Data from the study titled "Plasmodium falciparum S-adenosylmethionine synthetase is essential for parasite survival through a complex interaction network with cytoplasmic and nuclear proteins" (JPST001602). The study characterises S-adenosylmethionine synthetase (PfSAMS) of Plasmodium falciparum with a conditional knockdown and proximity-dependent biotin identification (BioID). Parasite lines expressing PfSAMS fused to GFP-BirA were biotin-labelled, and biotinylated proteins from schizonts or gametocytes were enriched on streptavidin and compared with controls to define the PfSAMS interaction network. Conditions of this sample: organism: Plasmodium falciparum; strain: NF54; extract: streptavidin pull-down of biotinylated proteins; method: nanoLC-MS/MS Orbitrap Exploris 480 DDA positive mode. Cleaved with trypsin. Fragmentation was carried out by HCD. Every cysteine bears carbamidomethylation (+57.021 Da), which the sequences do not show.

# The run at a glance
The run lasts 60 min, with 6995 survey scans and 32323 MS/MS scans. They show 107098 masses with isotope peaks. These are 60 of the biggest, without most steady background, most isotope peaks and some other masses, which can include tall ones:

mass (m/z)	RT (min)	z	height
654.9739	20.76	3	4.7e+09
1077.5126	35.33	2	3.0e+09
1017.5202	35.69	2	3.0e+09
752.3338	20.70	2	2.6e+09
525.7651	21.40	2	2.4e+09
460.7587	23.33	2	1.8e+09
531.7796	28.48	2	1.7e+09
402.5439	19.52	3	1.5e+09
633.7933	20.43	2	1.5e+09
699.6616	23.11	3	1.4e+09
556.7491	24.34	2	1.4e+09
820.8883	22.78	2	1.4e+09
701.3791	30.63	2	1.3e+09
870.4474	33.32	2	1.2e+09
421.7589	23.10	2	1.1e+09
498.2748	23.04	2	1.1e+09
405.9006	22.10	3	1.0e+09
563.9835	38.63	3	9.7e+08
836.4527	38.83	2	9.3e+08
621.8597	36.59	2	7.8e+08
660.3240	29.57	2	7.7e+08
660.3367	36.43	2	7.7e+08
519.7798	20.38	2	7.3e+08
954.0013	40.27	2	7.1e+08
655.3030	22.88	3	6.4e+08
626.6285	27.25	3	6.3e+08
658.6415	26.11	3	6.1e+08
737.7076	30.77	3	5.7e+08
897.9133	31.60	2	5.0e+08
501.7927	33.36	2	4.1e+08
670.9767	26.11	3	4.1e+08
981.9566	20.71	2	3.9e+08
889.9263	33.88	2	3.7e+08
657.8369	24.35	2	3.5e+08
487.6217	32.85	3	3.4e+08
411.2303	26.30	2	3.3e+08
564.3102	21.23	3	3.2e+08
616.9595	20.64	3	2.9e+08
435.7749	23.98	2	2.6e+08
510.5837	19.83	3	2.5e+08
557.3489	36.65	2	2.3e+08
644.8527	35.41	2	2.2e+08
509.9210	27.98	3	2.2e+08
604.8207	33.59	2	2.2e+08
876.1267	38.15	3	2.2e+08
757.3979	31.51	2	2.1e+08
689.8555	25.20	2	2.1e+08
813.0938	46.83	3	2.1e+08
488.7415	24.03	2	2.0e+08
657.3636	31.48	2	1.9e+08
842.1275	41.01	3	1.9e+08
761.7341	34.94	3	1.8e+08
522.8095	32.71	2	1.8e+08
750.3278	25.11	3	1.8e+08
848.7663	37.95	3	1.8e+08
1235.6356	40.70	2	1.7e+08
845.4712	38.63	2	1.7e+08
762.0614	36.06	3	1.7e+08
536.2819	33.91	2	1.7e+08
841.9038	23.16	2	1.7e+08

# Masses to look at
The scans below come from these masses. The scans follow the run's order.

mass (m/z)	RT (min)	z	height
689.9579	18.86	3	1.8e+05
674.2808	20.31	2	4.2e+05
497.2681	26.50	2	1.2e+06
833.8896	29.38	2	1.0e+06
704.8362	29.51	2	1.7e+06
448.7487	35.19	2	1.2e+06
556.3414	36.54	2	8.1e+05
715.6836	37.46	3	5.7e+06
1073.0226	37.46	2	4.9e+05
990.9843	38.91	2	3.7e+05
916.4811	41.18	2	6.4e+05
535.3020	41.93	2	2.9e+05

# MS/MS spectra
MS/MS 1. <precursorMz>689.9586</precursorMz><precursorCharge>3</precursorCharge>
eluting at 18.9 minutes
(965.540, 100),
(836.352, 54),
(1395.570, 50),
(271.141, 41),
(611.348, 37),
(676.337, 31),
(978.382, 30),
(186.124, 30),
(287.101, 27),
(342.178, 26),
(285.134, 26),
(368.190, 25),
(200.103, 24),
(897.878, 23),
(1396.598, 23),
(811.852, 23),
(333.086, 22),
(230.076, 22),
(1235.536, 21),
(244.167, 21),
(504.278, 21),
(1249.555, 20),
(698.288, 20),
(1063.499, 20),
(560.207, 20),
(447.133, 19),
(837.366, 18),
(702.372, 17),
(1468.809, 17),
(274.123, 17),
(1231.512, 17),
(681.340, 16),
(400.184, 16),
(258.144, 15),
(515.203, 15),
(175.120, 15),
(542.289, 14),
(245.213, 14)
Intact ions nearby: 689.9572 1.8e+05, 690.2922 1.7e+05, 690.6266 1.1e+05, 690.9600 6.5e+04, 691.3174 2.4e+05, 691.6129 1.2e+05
Candidate: ICGDNICGDNICGDDKNK (0.99)
Peaks accounted for: {"836.352": "y7", "1395.570": "y12", "676.337": "y6", "287.101": "internal-GDN", "897.878": "y16++", "811.852": "y14++", "333.086": "internal-CGD", "1235.536": "y11", "504.278": "y4", "698.288": "y12++", "1063.499": "y9", "447.133": "internal-CGDN", "274.123": "b2", "400.184": "internal-GDNI"}

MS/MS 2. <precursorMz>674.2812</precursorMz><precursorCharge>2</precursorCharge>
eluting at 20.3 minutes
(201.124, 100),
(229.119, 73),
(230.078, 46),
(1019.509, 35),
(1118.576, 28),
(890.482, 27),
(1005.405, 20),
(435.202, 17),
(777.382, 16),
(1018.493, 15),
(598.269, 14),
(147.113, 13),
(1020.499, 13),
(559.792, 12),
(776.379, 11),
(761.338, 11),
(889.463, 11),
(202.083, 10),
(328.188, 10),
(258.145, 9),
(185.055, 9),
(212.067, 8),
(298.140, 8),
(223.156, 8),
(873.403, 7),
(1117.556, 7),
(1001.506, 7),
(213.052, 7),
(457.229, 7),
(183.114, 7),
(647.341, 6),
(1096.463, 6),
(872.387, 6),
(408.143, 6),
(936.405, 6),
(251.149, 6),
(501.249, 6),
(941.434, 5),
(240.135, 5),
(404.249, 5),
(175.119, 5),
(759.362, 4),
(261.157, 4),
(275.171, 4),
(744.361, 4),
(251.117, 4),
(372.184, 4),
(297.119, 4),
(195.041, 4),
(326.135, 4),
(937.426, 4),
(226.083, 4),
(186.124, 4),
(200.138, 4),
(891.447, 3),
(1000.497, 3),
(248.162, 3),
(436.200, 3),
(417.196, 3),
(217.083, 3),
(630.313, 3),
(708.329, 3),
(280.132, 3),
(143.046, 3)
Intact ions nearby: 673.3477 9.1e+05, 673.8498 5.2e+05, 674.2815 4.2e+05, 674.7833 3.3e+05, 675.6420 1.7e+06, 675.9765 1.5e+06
Candidate: DNIDEYYCQK (0.99)
Peaks accounted for: {"230.078": "b2", "1005.405": "y7", "435.202": "y3", "598.269": "y4", "147.113": "y1", "761.338": "y5", "202.083": "a2", "258.145": "y2-NH3", "212.067": "b2-H2O", "213.052": "b2-NH3", "408.143": "internal-DEY", "275.171": "y2", "326.135": "b3-NH3", "417.196": "y3-H2O"}
Likely interfering peptide: DIVEIENEKEK/2 at m/z 673.35, with b2 229.119, b3 328.188, y3 404.249, b4 457.229, y5 647.341, y6 776.379, y7 889.463

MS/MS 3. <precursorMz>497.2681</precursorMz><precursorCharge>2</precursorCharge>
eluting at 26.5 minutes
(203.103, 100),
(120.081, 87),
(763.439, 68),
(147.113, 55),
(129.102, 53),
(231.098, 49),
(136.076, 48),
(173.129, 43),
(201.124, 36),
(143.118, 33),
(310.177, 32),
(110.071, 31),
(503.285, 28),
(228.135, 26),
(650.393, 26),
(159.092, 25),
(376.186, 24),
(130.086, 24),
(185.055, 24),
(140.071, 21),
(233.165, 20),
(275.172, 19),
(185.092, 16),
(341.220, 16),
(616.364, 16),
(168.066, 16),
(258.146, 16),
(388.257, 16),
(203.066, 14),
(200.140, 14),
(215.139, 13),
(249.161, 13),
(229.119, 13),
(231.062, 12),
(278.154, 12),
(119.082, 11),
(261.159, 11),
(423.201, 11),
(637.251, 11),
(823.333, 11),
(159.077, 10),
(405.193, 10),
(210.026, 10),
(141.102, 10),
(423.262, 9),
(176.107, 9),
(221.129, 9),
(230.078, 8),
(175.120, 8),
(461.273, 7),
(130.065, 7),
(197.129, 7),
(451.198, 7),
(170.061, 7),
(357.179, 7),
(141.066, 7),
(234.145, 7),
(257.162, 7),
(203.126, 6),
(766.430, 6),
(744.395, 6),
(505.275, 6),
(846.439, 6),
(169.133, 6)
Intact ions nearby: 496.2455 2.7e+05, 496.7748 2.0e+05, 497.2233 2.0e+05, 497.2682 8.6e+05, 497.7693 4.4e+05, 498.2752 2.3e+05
Candidate: TEFIDLQK (0.99)
Peaks accounted for: {"203.103": "a2", "120.081": "immonium F", "763.439": "y6", "147.113": "y1", "129.102": "y1-H2O", "231.098": "b2", "503.285": "y4", "376.186": "internal-FID", "130.086": "y1-NH3", "275.172": "y2", "616.364": "y5", "258.146": "y2-NH3", "388.257": "y3", "357.179": "internal-DLQ", "257.162": "y2-H2O"}

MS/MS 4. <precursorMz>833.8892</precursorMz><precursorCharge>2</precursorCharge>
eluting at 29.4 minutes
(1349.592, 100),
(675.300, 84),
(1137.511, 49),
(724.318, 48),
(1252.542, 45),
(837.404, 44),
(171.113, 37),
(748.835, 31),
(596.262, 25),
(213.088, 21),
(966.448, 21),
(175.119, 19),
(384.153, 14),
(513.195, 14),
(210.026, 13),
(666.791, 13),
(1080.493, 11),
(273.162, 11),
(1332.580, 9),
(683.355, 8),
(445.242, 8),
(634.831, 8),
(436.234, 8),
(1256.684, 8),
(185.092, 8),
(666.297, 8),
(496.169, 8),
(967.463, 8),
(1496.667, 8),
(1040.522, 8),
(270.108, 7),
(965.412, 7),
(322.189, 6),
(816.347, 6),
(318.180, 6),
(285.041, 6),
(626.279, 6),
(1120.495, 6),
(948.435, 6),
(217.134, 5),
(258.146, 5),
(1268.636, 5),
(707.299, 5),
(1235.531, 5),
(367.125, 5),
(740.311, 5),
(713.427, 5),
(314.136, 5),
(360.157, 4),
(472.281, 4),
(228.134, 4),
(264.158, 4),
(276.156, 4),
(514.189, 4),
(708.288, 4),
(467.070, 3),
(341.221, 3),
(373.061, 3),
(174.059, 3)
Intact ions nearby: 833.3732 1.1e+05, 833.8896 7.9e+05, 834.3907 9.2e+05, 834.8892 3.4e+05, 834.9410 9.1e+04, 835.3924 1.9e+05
Candidate: VAFPDGNEIQCNFR (0.99)
Peaks accounted for: {"1349.592": "y11", "675.300": "y11++", "1137.511": "y9", "724.318": "y5", "1252.542": "y10", "837.404": "y6", "171.113": "b2", "748.835": "y12++", "596.262": "y4", "213.088": "internal-PD", "966.448": "y7", "175.119": "y1", "384.153": "internal-PDGN", "513.195": "internal-PDGNE", "666.791": "y11-NH3++", "1080.493": "y8", "436.234": "y3", "185.092": "internal-PD-CO", "666.297": "y11-H2O++", "1496.667": "y12", "270.108": "internal-PDG", "322.189": "y2", "318.180": "b3", "626.279": "internal-PDGNEI", "1120.495": "y9-NH3", "948.435": "y7-H2O", "707.299": "y5-NH3", "360.157": "internal-FPD"}

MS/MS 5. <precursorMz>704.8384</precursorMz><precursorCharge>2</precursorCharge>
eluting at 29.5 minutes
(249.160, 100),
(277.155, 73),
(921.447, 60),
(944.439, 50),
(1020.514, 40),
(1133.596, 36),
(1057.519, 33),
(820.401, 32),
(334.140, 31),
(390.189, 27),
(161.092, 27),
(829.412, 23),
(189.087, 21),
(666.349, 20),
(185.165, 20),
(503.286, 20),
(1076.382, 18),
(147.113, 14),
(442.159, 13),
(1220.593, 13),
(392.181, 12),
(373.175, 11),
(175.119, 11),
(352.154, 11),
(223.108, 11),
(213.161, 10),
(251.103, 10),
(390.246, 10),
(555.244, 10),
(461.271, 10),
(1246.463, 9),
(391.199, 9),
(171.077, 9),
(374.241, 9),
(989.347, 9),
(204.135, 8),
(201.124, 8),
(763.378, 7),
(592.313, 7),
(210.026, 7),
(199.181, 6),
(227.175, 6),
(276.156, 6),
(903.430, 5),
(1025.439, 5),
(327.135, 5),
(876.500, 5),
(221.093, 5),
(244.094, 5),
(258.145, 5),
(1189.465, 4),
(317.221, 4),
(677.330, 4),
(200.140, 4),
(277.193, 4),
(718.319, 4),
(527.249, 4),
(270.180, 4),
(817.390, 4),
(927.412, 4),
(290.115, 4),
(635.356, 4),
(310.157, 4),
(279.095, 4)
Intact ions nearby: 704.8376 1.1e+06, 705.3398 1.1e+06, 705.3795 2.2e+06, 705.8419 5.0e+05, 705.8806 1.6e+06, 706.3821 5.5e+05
Candidate: TSYLDYYINEK (0.99)
Peaks accounted for: {"944.439": "y7", "1057.519": "y8", "334.140": "b3-H2O", "161.092": "a2", "829.412": "y6", "189.087": "b2", "666.349": "y5", "503.286": "y4", "147.113": "y1", "442.159": "internal-DYY", "1220.593": "y9", "392.181": "internal-YLD", "373.175": "y3-NH3", "352.154": "b3", "555.244": "internal-YLDY", "391.199": "internal-YIN", "171.077": "b2-H2O", "276.156": "y2", "258.145": "y2-H2O", "927.412": "y7-NH3"}

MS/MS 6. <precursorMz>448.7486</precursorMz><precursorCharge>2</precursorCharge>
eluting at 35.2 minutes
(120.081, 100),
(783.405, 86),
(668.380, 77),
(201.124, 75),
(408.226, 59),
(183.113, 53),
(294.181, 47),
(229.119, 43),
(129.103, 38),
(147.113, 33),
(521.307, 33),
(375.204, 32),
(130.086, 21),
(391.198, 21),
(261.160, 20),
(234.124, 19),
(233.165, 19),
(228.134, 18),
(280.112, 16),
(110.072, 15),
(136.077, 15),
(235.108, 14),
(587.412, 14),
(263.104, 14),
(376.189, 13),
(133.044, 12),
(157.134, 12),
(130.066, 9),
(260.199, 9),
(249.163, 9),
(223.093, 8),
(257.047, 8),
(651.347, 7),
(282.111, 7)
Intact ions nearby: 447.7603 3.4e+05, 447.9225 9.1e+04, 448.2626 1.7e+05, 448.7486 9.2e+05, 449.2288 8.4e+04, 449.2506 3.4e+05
Candidate: LDFLNFK (0.99)
Peaks accounted for: {"120.081": "immonium F", "783.405": "y6", "668.380": "y5", "201.124": "a2", "408.226": "y3", "294.181": "y2", "229.119": "b2", "129.103": "y1-H2O", "147.113": "y1", "521.307": "y4", "375.204": "internal-FLN", "130.086": "y1-NH3", "391.198": "y3-NH3", "261.160": "y4++", "228.134": "internal-LN", "235.108": "internal-DF-CO", "263.104": "internal-DF", "376.189": "b3", "651.347": "y5-NH3"}

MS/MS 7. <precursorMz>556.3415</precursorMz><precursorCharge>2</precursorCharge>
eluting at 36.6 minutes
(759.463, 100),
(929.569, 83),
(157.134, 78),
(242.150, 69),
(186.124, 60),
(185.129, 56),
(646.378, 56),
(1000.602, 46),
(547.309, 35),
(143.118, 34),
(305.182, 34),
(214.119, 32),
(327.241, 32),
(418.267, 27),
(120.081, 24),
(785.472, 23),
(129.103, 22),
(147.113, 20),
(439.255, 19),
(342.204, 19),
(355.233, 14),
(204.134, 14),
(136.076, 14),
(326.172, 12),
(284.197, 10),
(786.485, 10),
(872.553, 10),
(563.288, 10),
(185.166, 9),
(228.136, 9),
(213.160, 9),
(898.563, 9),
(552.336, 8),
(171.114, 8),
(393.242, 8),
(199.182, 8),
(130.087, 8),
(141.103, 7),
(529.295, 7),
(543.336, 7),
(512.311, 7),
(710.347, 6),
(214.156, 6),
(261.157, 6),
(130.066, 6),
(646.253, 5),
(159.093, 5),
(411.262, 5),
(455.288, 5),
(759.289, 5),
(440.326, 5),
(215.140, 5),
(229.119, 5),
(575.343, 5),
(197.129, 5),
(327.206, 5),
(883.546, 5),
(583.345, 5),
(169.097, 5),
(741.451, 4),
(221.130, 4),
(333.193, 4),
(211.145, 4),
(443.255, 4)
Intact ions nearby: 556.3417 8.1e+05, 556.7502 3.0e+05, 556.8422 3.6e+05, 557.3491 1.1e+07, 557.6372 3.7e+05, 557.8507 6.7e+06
Candidate: NVLPIDLISK (0.90)
Peaks accounted for: {"186.124": "a2", "214.119": "b2", "785.472": "y7", "129.103": "y1-H2O", "147.113": "y1", "898.563": "y8", "393.242": "y7++", "130.087": "y1-NH3", "575.343": "y5", "327.206": "b3"}

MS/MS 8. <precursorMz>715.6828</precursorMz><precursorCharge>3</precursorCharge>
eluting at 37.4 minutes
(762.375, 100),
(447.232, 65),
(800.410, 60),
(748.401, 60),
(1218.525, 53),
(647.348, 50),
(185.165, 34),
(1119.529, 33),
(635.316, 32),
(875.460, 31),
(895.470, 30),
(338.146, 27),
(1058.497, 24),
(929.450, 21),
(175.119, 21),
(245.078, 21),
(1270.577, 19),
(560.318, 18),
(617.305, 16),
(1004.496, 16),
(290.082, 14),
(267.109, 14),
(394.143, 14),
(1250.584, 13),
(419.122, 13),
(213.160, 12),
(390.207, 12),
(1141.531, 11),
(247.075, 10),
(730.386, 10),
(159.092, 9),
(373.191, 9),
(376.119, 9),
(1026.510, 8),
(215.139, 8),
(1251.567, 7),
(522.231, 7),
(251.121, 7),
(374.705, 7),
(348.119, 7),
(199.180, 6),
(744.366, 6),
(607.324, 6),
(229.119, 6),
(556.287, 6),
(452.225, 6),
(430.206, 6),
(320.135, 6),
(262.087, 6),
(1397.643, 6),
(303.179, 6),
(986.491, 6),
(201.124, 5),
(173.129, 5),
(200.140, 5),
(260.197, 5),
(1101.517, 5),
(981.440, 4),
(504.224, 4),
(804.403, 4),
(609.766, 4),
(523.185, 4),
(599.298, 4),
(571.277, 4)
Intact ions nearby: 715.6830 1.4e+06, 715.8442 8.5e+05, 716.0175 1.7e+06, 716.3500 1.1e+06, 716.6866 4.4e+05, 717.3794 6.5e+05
Candidate: EHAPSIIFMDEIDSIGSQR (0.98)
Peaks accounted for: {"762.375": "y7", "447.232": "y4", "748.401": "b7", "647.348": "y6", "1119.529": "y10", "635.316": "b6", "875.460": "y8", "895.470": "b8", "338.146": "b3", "175.119": "y1", "245.078": "internal-DE", "1270.577": "b11", "560.318": "y5", "617.305": "b6-H2O", "1004.496": "y9", "267.109": "b2", "394.143": "internal-FMD", "1250.584": "y11", "390.207": "y3", "1141.531": "b10", "247.075": "internal-MD", "730.386": "b7-H2O", "376.119": "internal-MDE", "1026.510": "b9", "522.231": "b5", "374.705": "b7++", "744.366": "y7-H2O", "607.324": "a6", "229.119": "internal-ID", "430.206": "y4-NH3", "320.135": "b3-H2O", "1397.643": "y12", "303.179": "y2", "986.491": "y9-H2O", "201.124": "internal-SI", "173.129": "internal-SI-CO", "1101.517": "y10-H2O", "504.224": "b5-H2O", "523.185": "internal-FMDE", "571.277": "b10++"}

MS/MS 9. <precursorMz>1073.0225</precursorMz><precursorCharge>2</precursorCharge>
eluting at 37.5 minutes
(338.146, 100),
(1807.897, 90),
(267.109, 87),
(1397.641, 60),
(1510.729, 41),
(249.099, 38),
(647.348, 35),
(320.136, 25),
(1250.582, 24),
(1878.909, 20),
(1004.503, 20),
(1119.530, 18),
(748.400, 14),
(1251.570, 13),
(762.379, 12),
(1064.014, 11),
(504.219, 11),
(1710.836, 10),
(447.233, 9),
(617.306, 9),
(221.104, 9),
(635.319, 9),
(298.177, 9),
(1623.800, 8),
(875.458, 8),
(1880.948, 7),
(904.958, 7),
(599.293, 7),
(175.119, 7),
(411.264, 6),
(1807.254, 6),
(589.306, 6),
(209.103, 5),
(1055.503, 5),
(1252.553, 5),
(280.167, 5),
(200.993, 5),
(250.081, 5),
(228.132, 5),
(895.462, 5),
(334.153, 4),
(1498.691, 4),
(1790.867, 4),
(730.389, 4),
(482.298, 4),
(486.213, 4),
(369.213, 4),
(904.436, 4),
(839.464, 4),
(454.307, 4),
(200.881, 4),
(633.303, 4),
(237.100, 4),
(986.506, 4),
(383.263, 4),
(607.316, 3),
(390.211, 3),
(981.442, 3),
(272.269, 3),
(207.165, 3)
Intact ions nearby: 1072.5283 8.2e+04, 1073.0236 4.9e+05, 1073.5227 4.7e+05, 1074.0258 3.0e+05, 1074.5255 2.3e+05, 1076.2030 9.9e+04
Same neutral mass as scan 8, at another charge and at about the same time. Recurring here: scan 8's y4, y6, y7, y8, y9, y10, y11 and y12.
Candidate: EHAPSIIFMDEIDSIGSQR (0.99)
Peaks accounted for: {"338.146": "b3", "1807.897": "y16", "267.109": "b2", "1397.641": "y12", "1510.729": "y13", "249.099": "b2-H2O", "647.348": "y6", "320.136": "b3-H2O", "1250.582": "y11", "1878.909": "y17", "1004.503": "y9", "1119.530": "y10", "748.400": "b7", "762.379": "y7", "1064.014": "p-H2O++", "504.219": "b5-H2O", "1710.836": "y15", "447.233": "y4", "617.306": "b6-H2O", "635.319": "b6", "298.177": "internal-PSI", "1623.800": "y14", "875.458": "y8", "175.119": "y1", "411.264": "internal-PSII", "209.103": "internal-HA", "1252.553": "b11-H2O", "280.167": "internal-PSI-H2O", "895.462": "b8", "1498.691": "b13", "1790.867": "y16-NH3", "730.389": "b7-H2O", "369.213": "internal-APSI", "986.506": "y9-H2O", "390.211": "y3"}

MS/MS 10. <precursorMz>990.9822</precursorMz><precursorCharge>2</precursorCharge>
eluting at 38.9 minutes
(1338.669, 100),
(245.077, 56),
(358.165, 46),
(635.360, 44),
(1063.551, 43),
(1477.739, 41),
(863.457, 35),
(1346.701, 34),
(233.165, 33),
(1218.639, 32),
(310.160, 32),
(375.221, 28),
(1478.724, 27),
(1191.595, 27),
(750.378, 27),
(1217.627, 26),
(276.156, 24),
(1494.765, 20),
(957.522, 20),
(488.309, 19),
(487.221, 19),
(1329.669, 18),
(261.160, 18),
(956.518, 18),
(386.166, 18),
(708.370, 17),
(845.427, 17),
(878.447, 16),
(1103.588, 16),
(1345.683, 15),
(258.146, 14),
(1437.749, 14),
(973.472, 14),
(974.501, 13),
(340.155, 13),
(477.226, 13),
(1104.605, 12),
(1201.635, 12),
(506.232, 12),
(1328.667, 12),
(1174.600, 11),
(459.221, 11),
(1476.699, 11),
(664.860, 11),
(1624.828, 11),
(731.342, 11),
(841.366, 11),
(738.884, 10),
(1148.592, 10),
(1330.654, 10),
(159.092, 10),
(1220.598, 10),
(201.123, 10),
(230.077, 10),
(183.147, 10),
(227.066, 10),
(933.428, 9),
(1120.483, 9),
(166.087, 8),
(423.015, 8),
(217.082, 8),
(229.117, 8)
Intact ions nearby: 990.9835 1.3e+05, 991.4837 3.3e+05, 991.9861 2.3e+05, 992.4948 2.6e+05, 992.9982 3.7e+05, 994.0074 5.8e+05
Candidate: EDLFMQNFNK(bio)IVEK (0.90)
Peaks accounted for: {"245.077": "b2", "358.165": "b3", "1218.639": "y8 iso1", "375.221": "y3", "1217.627": "y8", "276.156": "y2", "957.522": "y6 iso1", "488.309": "y4", "487.221": "b4-H2O", "1329.669": "y9-NH3 iso1", "956.518": "y6", "1103.588": "y7", "1345.683": "y9", "258.146": "y2-H2O", "340.155": "b3-H2O", "1328.667": "y9-NH3", "738.884": "y10++", "227.066": "b2-H2O", "217.082": "a2"}

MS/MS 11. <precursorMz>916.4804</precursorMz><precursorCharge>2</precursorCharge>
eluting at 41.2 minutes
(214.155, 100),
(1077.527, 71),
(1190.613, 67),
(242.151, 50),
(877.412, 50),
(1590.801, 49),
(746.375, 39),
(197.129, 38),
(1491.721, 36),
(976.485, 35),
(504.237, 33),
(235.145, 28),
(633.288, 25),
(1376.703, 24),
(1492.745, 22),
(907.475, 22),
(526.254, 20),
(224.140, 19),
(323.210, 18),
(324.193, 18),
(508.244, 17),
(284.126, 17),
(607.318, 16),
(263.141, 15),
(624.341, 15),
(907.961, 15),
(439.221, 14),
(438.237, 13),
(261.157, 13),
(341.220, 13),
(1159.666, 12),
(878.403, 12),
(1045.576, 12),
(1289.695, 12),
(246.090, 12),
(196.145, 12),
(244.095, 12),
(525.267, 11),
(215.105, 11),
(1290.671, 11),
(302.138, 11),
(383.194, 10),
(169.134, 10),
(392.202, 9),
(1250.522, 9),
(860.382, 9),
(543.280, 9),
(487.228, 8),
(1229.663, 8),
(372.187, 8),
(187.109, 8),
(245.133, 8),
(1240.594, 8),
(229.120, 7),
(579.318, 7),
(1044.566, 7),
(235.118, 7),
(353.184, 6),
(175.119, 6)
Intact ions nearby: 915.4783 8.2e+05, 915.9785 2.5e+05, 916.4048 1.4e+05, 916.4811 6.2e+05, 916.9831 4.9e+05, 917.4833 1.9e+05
Candidate: QIVDSVLTVMLENENK (0.99)
Peaks accounted for: {"214.155": "a2", "1077.527": "y9", "1190.613": "y10", "242.151": "b2", "877.412": "y7", "1590.801": "y14", "746.375": "y6", "1491.721": "y13", "976.485": "y8", "504.237": "y4", "633.288": "y5", "1376.703": "y12", "907.475": "p-H2O++", "526.254": "b5-NH3", "224.140": "b2-H2O", "323.210": "b3-H2O", "324.193": "b3-NH3", "284.126": "internal-VDS-H2O", "624.341": "b6-H2O", "907.961": "p-NH3++", "439.221": "b4-NH3", "438.237": "b4-H2O", "261.157": "y2", "341.220": "b3", "1289.695": "y11", "244.095": "internal-EN", "525.267": "b5-H2O", "215.105": "internal-VD", "302.138": "internal-VDS", "860.382": "y7-NH3", "543.280": "b5", "372.187": "y3-H2O", "187.109": "internal-SV", "245.133": "internal-ML"}

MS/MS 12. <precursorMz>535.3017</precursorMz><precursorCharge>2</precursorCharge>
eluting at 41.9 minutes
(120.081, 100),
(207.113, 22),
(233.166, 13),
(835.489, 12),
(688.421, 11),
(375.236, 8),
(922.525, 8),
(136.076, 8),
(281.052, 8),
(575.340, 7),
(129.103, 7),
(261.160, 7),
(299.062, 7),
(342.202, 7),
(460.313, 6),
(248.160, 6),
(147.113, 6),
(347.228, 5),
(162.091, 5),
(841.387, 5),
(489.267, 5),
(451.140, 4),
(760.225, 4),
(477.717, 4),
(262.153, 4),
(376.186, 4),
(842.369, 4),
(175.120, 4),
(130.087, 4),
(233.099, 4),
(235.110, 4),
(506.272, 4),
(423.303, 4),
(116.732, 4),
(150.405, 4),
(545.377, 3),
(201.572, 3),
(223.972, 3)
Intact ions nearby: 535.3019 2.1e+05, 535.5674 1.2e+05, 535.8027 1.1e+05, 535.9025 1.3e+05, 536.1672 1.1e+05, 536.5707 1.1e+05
Candidate: FSFLDLVTK (0.99)
Peaks accounted for: {"120.081": "immonium F", "207.113": "a2", "233.166": "internal-FL-CO", "835.489": "y7", "688.421": "y6", "922.525": "y8", "575.340": "y5", "129.103": "y1-H2O", "261.160": "internal-FL", "342.202": "internal-LDL", "460.313": "y4", "248.160": "y2", "147.113": "y1", "347.228": "y3", "489.267": "internal-FLDL", "376.186": "internal-FLD", "130.087": "y1-NH3", "235.110": "b2"}

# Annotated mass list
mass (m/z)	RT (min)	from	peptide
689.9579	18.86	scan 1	ICGDNICGDNICGDDKNK
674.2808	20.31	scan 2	DNIDEYYCQK
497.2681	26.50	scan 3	TEFIDLQK
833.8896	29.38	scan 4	VAFPDGNEIQCNFR
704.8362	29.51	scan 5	TSYLDYYINEK
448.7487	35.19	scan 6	LDFLNFK
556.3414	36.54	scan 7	NVLPIDLISK
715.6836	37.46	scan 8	EHAPSIIFMDEIDSIGSQR
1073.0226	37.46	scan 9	EHAPSIIFMDEIDSIGSQR
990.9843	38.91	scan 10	EDLFMQNFNK(bio)IVEK
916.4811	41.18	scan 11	QIVDSVLTVMLENENK
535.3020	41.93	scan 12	FSFLDLVTK